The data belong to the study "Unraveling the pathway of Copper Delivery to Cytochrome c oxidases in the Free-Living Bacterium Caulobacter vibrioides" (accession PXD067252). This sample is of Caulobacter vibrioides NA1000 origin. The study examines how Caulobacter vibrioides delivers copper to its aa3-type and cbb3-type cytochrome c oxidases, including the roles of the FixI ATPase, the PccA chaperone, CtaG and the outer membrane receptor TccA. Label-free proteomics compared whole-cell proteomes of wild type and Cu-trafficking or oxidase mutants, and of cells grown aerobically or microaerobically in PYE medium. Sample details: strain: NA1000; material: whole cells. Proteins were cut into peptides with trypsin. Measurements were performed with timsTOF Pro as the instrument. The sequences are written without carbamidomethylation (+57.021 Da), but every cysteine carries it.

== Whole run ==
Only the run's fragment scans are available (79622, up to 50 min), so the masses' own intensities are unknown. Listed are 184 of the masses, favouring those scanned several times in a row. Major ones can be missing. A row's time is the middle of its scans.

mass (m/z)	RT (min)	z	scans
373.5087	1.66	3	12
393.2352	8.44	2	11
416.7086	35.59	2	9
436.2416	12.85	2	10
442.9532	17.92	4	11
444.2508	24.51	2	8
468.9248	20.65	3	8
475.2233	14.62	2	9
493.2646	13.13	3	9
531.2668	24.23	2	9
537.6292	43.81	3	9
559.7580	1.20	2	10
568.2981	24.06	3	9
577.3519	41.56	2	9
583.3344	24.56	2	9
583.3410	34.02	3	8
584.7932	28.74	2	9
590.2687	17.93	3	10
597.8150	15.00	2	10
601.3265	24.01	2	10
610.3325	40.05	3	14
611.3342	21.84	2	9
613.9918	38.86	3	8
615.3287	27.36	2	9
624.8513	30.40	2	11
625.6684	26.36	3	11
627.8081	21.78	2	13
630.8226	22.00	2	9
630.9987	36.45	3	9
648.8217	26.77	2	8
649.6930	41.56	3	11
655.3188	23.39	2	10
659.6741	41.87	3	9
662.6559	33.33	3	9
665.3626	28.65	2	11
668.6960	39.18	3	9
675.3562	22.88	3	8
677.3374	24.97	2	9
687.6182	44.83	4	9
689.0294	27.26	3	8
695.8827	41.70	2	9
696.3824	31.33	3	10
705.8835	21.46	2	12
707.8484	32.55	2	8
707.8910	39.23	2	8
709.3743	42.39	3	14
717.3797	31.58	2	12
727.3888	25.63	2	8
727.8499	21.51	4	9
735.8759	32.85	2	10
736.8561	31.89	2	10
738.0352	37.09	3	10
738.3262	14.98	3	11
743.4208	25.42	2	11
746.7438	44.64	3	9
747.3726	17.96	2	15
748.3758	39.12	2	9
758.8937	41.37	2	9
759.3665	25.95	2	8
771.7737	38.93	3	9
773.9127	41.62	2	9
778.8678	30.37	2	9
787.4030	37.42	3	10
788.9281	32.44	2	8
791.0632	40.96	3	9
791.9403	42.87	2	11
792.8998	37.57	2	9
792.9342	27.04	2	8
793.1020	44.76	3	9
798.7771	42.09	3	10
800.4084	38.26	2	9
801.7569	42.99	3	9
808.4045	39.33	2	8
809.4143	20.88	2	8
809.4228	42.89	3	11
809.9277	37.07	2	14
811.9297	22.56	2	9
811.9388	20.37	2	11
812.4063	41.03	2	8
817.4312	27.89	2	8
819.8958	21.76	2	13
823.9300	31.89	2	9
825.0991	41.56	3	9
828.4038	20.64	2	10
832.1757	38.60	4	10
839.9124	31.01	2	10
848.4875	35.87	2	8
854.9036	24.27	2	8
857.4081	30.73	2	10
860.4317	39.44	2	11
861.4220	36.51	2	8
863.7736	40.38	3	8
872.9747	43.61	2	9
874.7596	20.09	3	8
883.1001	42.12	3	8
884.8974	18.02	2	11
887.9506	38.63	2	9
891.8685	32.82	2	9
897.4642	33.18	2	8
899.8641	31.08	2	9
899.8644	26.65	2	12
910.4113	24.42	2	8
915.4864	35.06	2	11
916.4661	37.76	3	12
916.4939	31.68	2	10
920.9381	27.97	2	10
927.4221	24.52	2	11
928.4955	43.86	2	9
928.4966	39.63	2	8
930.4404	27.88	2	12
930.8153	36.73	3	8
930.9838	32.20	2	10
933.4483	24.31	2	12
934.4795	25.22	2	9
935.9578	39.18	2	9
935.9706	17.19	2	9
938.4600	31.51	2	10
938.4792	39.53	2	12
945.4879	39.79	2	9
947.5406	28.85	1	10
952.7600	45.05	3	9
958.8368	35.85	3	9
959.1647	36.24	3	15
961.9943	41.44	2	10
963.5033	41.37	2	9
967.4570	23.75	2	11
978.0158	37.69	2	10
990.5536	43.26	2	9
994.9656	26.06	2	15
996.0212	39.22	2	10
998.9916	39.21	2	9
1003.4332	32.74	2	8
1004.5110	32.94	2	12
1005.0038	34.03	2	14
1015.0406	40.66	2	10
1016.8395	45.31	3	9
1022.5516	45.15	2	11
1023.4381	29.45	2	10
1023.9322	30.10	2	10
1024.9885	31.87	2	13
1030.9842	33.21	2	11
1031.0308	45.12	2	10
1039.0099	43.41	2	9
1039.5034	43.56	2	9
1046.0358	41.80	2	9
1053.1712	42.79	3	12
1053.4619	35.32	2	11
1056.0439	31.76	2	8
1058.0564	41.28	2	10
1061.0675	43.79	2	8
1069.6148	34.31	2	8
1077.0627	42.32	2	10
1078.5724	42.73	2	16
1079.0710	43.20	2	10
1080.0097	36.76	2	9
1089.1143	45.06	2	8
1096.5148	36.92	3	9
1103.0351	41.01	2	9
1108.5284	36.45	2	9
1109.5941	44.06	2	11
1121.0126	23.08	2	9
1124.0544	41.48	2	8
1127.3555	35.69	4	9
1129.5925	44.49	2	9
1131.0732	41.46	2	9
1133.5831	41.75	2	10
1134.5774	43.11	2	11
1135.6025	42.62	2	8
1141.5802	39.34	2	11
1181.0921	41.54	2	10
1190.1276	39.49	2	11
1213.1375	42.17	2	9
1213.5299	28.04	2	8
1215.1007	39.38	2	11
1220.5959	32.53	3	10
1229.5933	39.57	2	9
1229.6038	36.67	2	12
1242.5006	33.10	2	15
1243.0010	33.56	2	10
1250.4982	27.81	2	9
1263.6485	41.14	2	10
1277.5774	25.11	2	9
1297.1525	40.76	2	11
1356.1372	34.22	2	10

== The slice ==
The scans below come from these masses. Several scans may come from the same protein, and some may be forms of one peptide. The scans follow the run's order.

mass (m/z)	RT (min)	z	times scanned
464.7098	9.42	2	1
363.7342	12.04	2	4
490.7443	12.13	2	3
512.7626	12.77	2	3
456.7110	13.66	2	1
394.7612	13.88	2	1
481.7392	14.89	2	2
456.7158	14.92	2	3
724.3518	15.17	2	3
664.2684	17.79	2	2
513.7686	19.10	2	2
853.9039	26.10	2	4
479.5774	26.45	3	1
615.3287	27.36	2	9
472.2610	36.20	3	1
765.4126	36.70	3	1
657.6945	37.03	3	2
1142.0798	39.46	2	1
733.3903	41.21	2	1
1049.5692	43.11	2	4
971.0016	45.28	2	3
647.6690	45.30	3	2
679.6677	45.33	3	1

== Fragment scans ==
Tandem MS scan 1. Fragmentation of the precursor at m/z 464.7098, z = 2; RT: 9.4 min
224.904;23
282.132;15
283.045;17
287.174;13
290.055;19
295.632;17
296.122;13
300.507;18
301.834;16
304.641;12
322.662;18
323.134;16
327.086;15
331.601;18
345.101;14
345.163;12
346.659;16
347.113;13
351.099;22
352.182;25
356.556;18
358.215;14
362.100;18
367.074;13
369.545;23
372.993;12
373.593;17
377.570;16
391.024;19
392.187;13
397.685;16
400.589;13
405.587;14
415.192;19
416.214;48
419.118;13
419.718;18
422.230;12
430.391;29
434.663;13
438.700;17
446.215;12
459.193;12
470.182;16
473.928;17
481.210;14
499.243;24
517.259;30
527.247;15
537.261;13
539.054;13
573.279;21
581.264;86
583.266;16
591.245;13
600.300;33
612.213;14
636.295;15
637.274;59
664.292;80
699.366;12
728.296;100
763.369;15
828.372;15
Leading candidate: TVM(ox)TEM(ox)GK
How sure: fairly high
Protein: Cell division protein FtsZ (ftsZ, B8H080)
Fragment matches:
282.132 → y5-H2O++
287.174 → y3-CH4SO
416.214 → y4-CH4SO
517.259 → y5-CH4SO
581.264 → y5
664.292 → y6-CH4SO
728.296 → y6
763.369 → y7-CH4SO

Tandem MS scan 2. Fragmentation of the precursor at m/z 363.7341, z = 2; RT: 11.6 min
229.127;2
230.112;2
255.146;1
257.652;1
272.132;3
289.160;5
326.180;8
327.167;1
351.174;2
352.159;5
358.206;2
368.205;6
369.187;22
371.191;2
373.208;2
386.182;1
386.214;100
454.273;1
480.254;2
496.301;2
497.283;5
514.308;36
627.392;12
Leading candidate: VLKPGGR
How sure: high
Protein: Ribosomal RNA small subunit methyltransferase H (rsmH, B8H0A2) (or a close relative)
Fragment matches:
272.132 → y3-NH3
289.160 → y3
368.205 → y4-H2O
369.187 → y4-NH3
386.214 → y4
497.283 → y5-NH3
514.308 → y5
627.392 → y6

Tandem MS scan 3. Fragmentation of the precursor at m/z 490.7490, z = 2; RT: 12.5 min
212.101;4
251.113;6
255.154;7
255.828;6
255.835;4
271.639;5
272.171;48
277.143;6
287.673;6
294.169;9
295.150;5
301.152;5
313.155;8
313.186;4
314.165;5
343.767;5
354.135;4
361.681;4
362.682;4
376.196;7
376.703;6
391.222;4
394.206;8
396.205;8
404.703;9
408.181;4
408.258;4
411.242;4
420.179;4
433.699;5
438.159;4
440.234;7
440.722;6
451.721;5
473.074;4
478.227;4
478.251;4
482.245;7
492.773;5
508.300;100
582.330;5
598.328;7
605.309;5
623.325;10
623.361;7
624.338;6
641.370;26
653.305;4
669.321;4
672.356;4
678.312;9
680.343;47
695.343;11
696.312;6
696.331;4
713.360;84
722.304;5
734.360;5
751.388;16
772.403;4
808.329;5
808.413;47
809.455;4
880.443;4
Leading candidate: TAGAGDPVHR
How sure: high
Protein: LuxR-like DNA-binding protein (CCNA_00823, A0A0H3C4P0)
Fragment matches:
212.101 → b3-H2O
294.169 → y2-H2O
295.150 → y2-NH3
301.152 → b4
376.196 → y7++
404.703 → y8++
411.242 → y3
440.234 → y9++
482.245 → parent-NH3++
508.300 → y4
605.309 → y5-H2O
623.325 → y5
669.321 → b8
680.343 → y6
734.360 → y7-NH3
751.388 → y7
808.413 → y8

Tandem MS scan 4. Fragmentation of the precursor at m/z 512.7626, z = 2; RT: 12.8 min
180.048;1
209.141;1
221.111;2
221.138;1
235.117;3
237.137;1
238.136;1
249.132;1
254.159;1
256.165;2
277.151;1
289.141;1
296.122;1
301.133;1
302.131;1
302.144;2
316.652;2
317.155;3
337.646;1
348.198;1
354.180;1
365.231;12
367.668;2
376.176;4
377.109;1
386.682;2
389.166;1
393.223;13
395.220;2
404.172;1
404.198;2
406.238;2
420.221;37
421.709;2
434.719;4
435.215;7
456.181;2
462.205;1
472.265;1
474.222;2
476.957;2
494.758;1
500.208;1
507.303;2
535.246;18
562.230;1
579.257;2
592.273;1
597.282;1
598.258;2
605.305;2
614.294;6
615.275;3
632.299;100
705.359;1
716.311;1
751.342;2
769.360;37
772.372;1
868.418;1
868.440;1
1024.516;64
Leading candidate: unknown

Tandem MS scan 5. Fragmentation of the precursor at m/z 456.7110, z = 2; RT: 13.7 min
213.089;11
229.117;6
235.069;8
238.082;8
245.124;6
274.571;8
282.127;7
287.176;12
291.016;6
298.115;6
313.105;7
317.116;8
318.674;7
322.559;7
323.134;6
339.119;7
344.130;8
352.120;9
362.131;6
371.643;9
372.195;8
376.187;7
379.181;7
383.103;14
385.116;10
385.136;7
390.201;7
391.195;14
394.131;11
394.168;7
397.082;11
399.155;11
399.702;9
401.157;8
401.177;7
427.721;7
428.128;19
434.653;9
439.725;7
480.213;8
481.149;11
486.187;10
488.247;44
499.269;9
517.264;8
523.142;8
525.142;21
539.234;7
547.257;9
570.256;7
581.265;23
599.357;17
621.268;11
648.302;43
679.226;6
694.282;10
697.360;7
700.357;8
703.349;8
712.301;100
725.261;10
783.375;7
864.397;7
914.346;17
Leading candidate: TVMTEM(ox)GK
How sure: fairly high
Protein: Cell division protein FtsZ (ftsZ, B8H080)
Fragment matches:
282.127 → y5-H2O++
480.213 → y4
517.264 → y5-CH4SO
581.265 → y5
648.302 → y6-CH4SO
694.282 → y6-H2O
712.301 → y6

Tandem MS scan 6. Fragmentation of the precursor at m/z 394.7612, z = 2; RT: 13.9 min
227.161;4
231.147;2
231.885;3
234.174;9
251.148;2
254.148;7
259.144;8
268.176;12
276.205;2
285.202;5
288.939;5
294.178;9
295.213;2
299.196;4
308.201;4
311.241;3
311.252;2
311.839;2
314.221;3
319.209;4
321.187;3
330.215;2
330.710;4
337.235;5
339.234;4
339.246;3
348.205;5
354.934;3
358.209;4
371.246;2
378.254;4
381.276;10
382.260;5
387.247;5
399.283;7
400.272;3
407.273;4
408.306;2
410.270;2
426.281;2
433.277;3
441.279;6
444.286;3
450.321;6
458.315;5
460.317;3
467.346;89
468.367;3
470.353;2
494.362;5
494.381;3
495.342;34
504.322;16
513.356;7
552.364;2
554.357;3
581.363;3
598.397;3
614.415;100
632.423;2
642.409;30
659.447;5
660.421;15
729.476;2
Leading candidate: no confident match

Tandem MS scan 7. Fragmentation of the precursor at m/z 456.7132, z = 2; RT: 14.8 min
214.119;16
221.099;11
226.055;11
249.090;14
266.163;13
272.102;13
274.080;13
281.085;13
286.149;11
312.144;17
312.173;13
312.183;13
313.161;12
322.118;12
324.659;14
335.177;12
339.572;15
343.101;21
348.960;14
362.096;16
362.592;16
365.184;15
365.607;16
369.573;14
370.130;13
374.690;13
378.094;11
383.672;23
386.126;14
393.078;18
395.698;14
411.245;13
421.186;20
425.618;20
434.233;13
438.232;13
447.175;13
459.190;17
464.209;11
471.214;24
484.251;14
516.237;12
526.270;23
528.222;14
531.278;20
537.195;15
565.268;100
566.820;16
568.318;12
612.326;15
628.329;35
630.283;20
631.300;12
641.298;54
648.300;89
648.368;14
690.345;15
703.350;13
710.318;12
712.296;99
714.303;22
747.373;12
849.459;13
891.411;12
Leading candidate: TVM(ox)TEMGK
How sure: high
Protein: Cell division protein FtsZ (ftsZ, B8H080)
Fragment matches:
335.177 → y3
464.209 → y4
565.268 → y5
648.300 → y6-CH4SO
712.296 → y6
747.373 → y7-CH4SO

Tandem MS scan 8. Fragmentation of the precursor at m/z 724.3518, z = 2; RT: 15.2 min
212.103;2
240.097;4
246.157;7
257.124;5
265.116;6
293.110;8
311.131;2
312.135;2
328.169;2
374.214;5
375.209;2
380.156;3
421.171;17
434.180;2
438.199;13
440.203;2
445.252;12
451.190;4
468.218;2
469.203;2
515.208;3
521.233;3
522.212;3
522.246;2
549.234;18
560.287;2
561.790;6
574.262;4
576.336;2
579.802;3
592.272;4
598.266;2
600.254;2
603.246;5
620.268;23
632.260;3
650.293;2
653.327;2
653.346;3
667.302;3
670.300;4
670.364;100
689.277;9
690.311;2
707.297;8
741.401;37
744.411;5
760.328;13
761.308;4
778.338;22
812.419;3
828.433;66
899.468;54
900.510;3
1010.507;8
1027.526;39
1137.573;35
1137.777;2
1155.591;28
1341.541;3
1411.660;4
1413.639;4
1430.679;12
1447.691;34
Leading candidate: YEQQASAPQAQAR
How sure: high
Protein: Cell division protein FtsZ (ftsZ, B8H080)
Fragment matches:
246.157 → y2
257.124 → internal QQ
265.116 → a2
293.110 → b2
374.214 → y3
421.171 → b3
445.252 → y4
521.233 → a4
549.234 → b4
592.272 → a5
603.246 → b5-NH3
620.268 → b5
670.364 → y6
707.297 → b6
741.401 → y7
760.328 → b7-H2O
761.308 → b7-NH3
778.338 → b7
828.433 → y8
899.468 → y9
1010.507 → y10-NH3
1027.526 → y10
1137.573 → y11-H2O
1155.591 → y11
1447.691 → parent

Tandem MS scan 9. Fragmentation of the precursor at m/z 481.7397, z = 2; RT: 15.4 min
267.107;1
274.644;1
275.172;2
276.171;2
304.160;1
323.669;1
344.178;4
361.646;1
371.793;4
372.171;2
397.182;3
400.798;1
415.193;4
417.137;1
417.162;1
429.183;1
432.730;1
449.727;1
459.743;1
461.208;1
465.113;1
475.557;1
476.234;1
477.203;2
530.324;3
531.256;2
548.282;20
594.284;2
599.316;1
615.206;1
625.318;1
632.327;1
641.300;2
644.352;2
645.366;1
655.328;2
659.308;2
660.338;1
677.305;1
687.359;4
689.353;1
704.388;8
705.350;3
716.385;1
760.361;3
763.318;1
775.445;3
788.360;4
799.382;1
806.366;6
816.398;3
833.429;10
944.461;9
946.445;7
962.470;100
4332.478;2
Leading candidate: EERPFER
How sure: high
Protein: Ribosomal RNA small subunit methyltransferase H (rsmH, B8H0A2)
Fragment matches:
274.644 → y4++
304.160 → y2
344.178 → y5-NH3++
397.182 → b3-H2O
415.193 → b3
531.256 → y4-NH3
548.282 → y4
641.300 → b5-H2O
659.308 → b5
687.359 → y5-NH3
704.388 → y5
760.361 → a6
788.360 → b6
816.398 → y6-NH3
833.429 → y6
962.470 → parent

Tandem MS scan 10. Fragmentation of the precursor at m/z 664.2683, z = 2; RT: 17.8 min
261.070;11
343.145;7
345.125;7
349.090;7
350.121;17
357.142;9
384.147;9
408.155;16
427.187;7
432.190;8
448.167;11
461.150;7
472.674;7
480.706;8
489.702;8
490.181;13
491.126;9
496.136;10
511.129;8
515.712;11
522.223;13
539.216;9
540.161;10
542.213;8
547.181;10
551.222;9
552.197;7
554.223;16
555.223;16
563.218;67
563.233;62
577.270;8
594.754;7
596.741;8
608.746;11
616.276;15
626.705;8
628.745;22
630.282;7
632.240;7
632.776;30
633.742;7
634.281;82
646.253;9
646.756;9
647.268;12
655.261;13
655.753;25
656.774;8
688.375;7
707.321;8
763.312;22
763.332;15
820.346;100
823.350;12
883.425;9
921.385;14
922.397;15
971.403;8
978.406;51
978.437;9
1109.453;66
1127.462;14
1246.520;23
Leading candidate: AM(ox)MGTGEGTGEDR
How sure: fairly high
Alternatives: AMM(ox)GTGEGTGEDR [very low]
Protein: Cell division protein FtsZ (ftsZ, B8H080)
Fragment matches (top candidate):
350.121 → b3
480.706 → y10-H2O++
489.702 → y10++
490.181 → b5-H2O
555.223 → y11++
616.276 → y6-H2O
628.745 → y12++
634.281 → y6
655.261 → parent-H2O++
655.753 → parent-NH3++
763.312 → y7
820.346 → y8
921.385 → y9
978.406 → y10
1109.453 → y11

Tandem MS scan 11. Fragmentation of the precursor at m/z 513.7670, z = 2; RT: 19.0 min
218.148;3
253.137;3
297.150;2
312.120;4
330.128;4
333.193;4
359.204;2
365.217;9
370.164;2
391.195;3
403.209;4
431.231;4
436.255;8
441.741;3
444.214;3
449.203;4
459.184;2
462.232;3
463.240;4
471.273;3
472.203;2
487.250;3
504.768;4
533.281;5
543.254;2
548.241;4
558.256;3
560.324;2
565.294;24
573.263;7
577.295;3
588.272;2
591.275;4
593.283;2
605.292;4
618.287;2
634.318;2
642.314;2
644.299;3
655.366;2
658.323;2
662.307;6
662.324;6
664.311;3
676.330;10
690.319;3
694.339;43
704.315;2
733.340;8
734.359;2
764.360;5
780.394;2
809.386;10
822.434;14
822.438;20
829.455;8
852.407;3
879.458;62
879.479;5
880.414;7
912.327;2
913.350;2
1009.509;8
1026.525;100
Leading candidate: FGKEEAFAK
How sure: high
Protein: D-xylose 1-dehydrogenase (CCNA_00246, A0A0H3C5H2)
Fragment matches:
218.148 → y2
312.120 → internal EEA-H2O
330.128 → internal EEA
333.193 → b3
365.217 → y3
403.209 → y7-NH3++
431.231 → y8-H2O++
436.255 → y4
462.232 → b4
504.768 → parent-H2O++
565.294 → y5
573.263 → b5-H2O
591.275 → b5
634.318 → a6
644.299 → b6-H2O
662.307 → b6
676.330 → y6-H2O
694.339 → y6
809.386 → b7
822.434 → y7
879.458 → y8
880.414 → b8
1026.525 → parent

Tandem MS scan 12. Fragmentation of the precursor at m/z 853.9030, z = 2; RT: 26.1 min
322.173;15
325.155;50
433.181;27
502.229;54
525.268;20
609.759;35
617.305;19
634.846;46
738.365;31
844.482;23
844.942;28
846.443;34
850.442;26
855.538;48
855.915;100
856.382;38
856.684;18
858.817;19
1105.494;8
Leading candidate: no peptide assigned

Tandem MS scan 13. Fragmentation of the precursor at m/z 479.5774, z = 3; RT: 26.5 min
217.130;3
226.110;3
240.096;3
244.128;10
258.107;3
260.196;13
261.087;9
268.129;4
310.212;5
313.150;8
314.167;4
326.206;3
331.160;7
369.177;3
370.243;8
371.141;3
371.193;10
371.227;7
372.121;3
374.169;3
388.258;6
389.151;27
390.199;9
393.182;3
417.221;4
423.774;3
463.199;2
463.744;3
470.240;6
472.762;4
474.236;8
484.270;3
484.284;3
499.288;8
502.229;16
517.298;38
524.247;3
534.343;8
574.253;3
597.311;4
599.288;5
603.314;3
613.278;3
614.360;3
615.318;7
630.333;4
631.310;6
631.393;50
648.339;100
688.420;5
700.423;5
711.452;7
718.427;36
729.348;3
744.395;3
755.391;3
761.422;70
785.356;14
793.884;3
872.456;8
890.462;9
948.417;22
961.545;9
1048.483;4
Leading candidate: ILYVYGEEHASR
How sure: fairly high
Protein: Ribosomal RNA small subunit methyltransferase H (rsmH, B8H0A2)
Fragment matches:
393.182 → y7++
470.240 → y4
524.247 → y9++
599.288 → y5
785.356 → y7
948.417 → y8

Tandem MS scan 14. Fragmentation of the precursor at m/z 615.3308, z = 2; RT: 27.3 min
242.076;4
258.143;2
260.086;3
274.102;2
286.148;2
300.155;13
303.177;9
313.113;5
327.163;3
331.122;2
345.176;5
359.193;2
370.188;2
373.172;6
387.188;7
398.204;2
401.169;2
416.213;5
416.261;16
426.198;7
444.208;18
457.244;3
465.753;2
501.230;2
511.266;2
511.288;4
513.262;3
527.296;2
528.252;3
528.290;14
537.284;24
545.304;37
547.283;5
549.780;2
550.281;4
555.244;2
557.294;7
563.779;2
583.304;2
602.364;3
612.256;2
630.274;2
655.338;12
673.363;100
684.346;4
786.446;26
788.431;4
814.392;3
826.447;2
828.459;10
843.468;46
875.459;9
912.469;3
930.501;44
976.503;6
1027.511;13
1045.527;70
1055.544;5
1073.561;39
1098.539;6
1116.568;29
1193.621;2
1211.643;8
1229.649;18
Leading candidate: LADSGIQELQR
How sure: high
Protein: Cell division protein FtsZ (ftsZ, B8H080)
Fragment matches:
242.076 → internal DSG-H2O
258.143 → internal SGI
260.086 → internal DSG
274.102 → internal ADS
286.148 → y2-NH3
300.155 → b3
303.177 → y2
331.122 → internal ADSG
359.193 → a4
373.172 → internal DSGI
387.188 → b4
416.213 → a5
416.261 → y3
426.198 → b5-H2O
444.208 → b5
457.244 → y8-NH3++
465.753 → y8++
527.296 → y4-H2O
545.304 → y4
549.780 → y10-H2O++
557.294 → b6
673.363 → y5
786.446 → y6
814.392 → b8
826.447 → y7-NH3
843.468 → y7
930.501 → y8
1027.511 → y9-H2O
1045.527 → y9
1055.544 → b10
1116.568 → y10
1229.649 → parent
Probable second peptide in the scan: GVPTSDATAALAR (2+), giving y6 602.364, y8 788.431, y9 875.459, y10 976.503, y11 1073.561

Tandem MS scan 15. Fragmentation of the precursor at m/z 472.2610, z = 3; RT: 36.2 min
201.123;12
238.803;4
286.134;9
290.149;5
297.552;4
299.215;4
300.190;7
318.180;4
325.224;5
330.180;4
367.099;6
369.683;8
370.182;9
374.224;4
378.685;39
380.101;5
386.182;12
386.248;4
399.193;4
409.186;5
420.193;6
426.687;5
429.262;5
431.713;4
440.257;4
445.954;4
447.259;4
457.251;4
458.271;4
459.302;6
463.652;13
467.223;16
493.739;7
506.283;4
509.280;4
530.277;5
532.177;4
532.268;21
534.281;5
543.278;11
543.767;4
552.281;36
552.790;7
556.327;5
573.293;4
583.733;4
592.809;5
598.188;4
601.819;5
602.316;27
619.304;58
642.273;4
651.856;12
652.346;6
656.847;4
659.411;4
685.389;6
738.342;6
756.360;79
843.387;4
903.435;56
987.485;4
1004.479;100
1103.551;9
Leading candidate: LVVVTFHSLEDR
How sure: high
Protein: Ribosomal RNA small subunit methyltransferase H (rsmH, B8H0A2)
Fragment matches:
201.123 → internal VT
290.149 → y2
300.190 → internal VVT
369.683 → y6-H2O++
378.685 → y6++
386.182 → internal TFH
447.259 → internal VVTF
467.223 → internal HSLE
493.739 → y8-H2O++
532.268 → y4
543.278 → y9-H2O++
543.767 → y9-NH3++
552.281 → y9++
592.809 → y10-H2O++
601.819 → y10++
619.304 → y5
659.411 → b6
738.342 → y6-H2O
756.360 → y6
903.435 → y7
1004.479 → y8
1103.551 → y9

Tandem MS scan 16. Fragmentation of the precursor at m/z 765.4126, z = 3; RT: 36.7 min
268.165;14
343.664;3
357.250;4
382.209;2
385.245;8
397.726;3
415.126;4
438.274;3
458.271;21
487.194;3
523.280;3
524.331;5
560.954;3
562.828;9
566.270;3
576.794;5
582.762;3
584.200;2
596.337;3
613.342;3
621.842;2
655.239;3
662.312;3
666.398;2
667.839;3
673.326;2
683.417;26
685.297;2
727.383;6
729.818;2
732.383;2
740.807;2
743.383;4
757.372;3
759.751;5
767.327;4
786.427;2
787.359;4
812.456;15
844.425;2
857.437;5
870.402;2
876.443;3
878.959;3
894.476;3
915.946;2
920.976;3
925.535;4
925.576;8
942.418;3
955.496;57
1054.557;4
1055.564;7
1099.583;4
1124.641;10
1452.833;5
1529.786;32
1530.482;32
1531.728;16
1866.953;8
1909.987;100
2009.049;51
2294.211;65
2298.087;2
Leading candidate: VSVVAT(-h2o)GMDGASIAQIEPKPVSR
How sure: low
Alternatives: VSVVATGMD(-h2o)GASIAQIEPKPVSR [very low]
Protein: Cell division protein FtsZ (ftsZ, B8H080), if the peptide is right
Fragment matches (top candidate):
268.165 → b3-H2O
357.250 → a4
385.245 → b4
397.726 → y7-H2O++
438.274 → b5-H2O
458.271 → y4
562.828 → y10++
596.337 → b7
666.398 → y6-NH3
683.417 → y6
727.383 → b8
732.383 → y22+++
812.456 → y7
925.535 → y8
955.496 → y19++
1054.557 → y21++
1124.641 → y10
1452.833 → y14
1909.987 → y19
2009.049 → y20
2294.211 → parent

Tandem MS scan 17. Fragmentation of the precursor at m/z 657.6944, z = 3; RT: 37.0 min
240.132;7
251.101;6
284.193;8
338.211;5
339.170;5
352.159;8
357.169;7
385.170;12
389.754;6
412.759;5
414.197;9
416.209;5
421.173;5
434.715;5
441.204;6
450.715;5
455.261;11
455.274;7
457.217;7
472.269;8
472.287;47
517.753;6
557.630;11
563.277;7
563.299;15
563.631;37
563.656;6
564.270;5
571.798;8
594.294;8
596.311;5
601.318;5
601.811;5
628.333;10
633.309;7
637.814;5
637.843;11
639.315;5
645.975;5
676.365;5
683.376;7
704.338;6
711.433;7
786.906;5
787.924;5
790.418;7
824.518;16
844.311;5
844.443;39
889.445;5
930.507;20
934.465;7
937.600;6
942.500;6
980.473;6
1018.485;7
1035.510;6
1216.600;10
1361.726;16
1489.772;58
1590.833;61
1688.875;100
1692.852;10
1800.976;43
Leading candidate: AVLPTGASVVAFDRDPTVR
How sure: fairly high
Protein: Ribosomal RNA small subunit methyltransferase H (rsmH, B8H0A2)
Fragment matches:
284.193 → b3
414.197 → internal PTGAS
455.261 → y4-NH3
472.287 → y4
563.299 → y16+++
637.843 → y11++
786.906 → y15-H2O++
790.418 → b16-NH3++
844.443 → y16++
1361.726 → y12
1489.772 → y14
1590.833 → y15
1800.976 → y17
Probable second peptide in the scan: SVSLKPVLITSGNLTEASR (3+), giving y5 563.277, y6 676.365, b8 824.518, y9 934.465, y10 1035.510

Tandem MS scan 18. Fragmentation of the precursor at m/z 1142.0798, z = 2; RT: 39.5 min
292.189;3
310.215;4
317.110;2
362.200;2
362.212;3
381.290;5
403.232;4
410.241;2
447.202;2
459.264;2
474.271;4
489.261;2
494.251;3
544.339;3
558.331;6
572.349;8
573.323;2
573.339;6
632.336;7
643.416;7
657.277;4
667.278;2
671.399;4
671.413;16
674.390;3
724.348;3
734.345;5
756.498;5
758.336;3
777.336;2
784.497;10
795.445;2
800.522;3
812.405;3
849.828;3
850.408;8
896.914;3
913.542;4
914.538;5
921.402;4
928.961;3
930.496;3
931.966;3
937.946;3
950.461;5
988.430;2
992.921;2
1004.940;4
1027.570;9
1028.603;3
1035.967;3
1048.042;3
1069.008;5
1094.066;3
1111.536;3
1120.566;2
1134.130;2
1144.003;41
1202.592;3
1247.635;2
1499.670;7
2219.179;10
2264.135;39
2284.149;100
Leading candidate: unknown
Seems to contain ions of: LPVVYVIENNQYAM(ox)GTAVER (2+), giving b3 310.215, y3 403.232, y6 632.336, b6 671.413, b7 784.497, y8 850.408, b8 913.542

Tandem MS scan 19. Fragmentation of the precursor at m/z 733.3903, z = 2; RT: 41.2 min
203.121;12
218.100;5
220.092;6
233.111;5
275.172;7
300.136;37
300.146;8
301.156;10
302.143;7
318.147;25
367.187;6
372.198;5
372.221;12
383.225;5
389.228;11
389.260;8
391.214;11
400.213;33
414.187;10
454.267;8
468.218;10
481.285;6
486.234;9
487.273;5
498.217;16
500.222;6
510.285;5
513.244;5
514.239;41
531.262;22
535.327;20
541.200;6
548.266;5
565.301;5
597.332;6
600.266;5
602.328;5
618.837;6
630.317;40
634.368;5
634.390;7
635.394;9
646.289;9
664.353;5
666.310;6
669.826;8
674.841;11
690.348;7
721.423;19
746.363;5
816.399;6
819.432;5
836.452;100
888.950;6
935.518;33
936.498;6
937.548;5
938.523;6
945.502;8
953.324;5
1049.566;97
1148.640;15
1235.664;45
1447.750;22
Leading candidate: VMSVNVDSVFLGAK
How sure: high
Protein: D-xylose 1-dehydrogenase (CCNA_00246, A0A0H3C5H2)
Fragment matches:
203.121 → a2
275.172 → y3
300.136 → b3-H2O
318.147 → b3
513.244 → b5-H2O
514.239 → b5-NH3
531.262 → b5
535.327 → y5
630.317 → b6
634.390 → y6
674.841 → y13-H2O++
721.423 → y7
819.432 → y8-NH3
836.452 → y8
935.518 → y9
1049.566 → y10
1148.640 → y11
1235.664 → y12

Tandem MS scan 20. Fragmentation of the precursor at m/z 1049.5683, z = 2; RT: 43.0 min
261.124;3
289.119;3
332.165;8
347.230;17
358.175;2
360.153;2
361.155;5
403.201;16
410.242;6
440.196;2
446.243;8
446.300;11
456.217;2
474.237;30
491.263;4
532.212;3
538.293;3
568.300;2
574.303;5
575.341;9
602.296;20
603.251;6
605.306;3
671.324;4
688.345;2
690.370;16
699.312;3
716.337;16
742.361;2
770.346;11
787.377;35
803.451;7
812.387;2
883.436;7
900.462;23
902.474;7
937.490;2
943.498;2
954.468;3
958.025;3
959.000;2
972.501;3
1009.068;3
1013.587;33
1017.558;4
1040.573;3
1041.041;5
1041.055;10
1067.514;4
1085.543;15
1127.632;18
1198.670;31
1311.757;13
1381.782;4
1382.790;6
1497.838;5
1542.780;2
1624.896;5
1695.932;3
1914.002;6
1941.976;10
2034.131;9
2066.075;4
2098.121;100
Leading candidate: ALM(ox)AAQNAIANPLLDEVSLK
How sure: high
Protein: Cell division protein FtsZ (ftsZ, B8H080)
Fragment matches:
332.165 → b3
347.230 → y3
403.201 → b4
410.242 → b5-CH4SO
446.243 → a5
446.300 → y4
474.237 → b5
568.300 → internal PLLDE
574.303 → a6
575.341 → y5
602.296 → b6
688.345 → a7
690.370 → y6
699.312 → b7-NH3
716.337 → b7
770.346 → b8-NH3
787.377 → b8
803.451 → y7
883.436 → b9-NH3
900.462 → b9
954.468 → b10-NH3
1013.587 → y9
1041.055 → parent-NH3++
1085.543 → b11
1127.632 → y10
1198.670 → y11
1311.757 → y12
1382.790 → y13
1624.896 → y15
1695.932 → y16
1914.002 → y18
2098.121 → parent

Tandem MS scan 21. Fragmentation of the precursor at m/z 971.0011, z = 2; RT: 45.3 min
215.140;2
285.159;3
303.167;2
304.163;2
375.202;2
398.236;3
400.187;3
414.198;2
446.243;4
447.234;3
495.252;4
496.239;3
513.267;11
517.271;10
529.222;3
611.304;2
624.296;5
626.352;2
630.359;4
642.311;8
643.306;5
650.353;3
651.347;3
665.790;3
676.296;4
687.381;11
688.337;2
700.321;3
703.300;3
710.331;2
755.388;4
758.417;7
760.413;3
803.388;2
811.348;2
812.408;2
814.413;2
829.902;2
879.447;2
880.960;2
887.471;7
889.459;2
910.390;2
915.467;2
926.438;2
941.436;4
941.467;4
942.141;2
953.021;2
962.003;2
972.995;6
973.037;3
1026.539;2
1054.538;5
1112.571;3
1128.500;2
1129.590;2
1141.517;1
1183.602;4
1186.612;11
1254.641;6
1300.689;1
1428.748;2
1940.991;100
Leading candidate: IAVNDELGELEAGLAAAER
How sure: high
Protein: Ribosomal RNA small subunit methyltransferase H (rsmH, B8H0A2)
Fragment matches:
285.159 → internal AVN
304.163 → y2
375.202 → y3
398.236 → b4
400.187 → internal AVND
446.243 → y4
495.252 → b5-H2O
496.239 → b5-NH3
513.267 → b5
517.271 → y5
624.296 → b6-H2O
630.359 → y6
642.311 → b6
650.353 → y13++
687.381 → y7
755.388 → b7
758.417 → y8
812.408 → b8
887.471 → y9
941.467 → b9
962.003 → parent-H2O++
1054.538 → b10
1112.571 → y11-NH3
1129.590 → y11
1183.602 → b11
1186.612 → y12
1254.641 → b12
1428.748 → y14
1940.991 → parent

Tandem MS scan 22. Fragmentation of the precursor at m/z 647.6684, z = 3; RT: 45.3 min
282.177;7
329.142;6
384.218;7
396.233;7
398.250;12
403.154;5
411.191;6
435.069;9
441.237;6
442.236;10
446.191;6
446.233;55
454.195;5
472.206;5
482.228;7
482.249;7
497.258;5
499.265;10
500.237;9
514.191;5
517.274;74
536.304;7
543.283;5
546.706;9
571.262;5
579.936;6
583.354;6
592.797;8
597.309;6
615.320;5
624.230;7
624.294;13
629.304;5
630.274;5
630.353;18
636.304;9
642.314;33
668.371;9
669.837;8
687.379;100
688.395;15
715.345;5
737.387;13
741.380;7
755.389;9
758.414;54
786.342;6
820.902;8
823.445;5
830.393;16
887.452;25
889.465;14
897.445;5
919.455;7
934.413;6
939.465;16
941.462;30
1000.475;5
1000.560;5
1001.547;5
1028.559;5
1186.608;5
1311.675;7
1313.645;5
Same neutral mass as scan 21, at another charge and at about the same time. Recurring here: scan 21's b9, y4, y5, y6, y7, y8, y9 and y12.
Leading candidate: IAVNDELGELEAGLAAAER
How sure: high
Protein: Ribosomal RNA small subunit methyltransferase H (rsmH, B8H0A2)
Fragment matches:
446.233 → y4
472.206 → internal NDEL
499.265 → y5-H2O
500.237 → y5-NH3
517.274 → y5
624.294 → b6-H2O
630.353 → y6
642.314 → b6
687.379 → y7
737.387 → b7-H2O
741.380 → y8-NH3
755.389 → b7
758.414 → y8
820.902 → y16-NH3++
887.452 → y9
941.462 → b9
1000.560 → y10
1186.608 → y12

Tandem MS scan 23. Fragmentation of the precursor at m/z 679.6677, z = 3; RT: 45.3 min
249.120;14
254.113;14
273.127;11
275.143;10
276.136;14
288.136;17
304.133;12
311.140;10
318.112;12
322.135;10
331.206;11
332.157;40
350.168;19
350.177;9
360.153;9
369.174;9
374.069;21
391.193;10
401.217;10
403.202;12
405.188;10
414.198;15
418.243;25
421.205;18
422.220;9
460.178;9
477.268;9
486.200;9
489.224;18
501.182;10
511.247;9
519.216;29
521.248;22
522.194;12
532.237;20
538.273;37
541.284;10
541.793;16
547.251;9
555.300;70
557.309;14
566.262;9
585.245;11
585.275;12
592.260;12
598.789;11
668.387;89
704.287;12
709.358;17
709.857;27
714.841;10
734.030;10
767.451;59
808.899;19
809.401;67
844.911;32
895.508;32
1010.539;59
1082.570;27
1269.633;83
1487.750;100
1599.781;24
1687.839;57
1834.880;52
Leading candidate: TTFAEAFGMADQVLHSGVR
How sure: high
Protein: Cell division protein FtsZ (ftsZ, B8H080)
Fragment matches:
276.136 → internal AFG
318.112 → internal MAD
331.206 → y3
332.157 → b3-H2O
350.168 → b3
401.217 → y4-NH3
403.202 → b4-H2O
414.198 → internal ADQV
418.243 → y4
421.205 → b4
532.237 → b5-H2O
538.273 → y5-NH3
541.284 → y10++
555.300 → y5
668.387 → y6
767.451 → y7
808.899 → y15++
895.508 → y8
1010.539 → y9
1269.633 → y12
1487.750 → y14
1599.781 → y15-NH3
1687.839 → y16
1834.880 → y17

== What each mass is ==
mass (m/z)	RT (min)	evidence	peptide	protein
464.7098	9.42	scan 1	TVM(ox)TEM(ox)GK	ftsZ
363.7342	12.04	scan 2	VLKPGGR	rsmH (or a close relative)
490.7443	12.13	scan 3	TAGAGDPVHR	LuxR-like DNA-binding protein (A0A0H3C4P0)
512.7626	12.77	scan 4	unassigned	-
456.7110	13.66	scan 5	TVMTEM(ox)GK	ftsZ
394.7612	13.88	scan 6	unassigned	-
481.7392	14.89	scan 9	EERPFER	rsmH
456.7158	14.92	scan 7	TVM(ox)TEMGK	ftsZ
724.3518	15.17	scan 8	YEQQASAPQAQAR	ftsZ
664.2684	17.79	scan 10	AM(ox)MGTGEGTGEDR (site uncertain)	ftsZ
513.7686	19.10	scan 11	FGKEEAFAK	D-xylose 1-dehydrogenase (A0A0H3C5H2)
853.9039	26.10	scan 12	unassigned	-
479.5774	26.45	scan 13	ILYVYGEEHASR	rsmH
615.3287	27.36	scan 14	LADSGIQELQR	ftsZ
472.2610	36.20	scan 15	LVVVTFHSLEDR	rsmH
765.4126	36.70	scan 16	VSVVAT(-h2o)GMDGASIAQIEPKPVSR (uncertain)	ftsZ, if the peptide is right
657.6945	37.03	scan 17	AVLPTGASVVAFDRDPTVR	rsmH
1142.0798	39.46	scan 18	unassigned	-
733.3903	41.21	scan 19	VMSVNVDSVFLGAK	D-xylose 1-dehydrogenase (A0A0H3C5H2)
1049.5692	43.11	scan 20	ALM(ox)AAQNAIANPLLDEVSLK	ftsZ
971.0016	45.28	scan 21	IAVNDELGELEAGLAAAER	rsmH
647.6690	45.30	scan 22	IAVNDELGELEAGLAAAER	rsmH
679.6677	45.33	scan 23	TTFAEAFGMADQVLHSGVR	ftsZ

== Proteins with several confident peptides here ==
- Scans 1, 5, 7, 8, 10, 14, 20 and 23: 6 peptides of Cell division protein FtsZ (ftsZ, B8H080). These scans cover residues 149-159, 180-198, 219-259 and 462-474 of its 508 residues. Scan 16 may belong here too.
- Scans 2, 9, 13, 15, 17, 21 and 22: 6 peptides of Ribosomal RNA small subunit methyltransferase H (rsmH, B8H0A2). These scans cover residues 39-57, 142-153, 164-170 and 202-239 of its 311 residues. 1 of the peptides could also come from a close relative.
- Scans 11 and 19: 2 peptides of D-xylose 1-dehydrogenase (CCNA_00246, A0A0H3C5H2). These scans cover residues 116-129 and 208-216 of its 261 residues.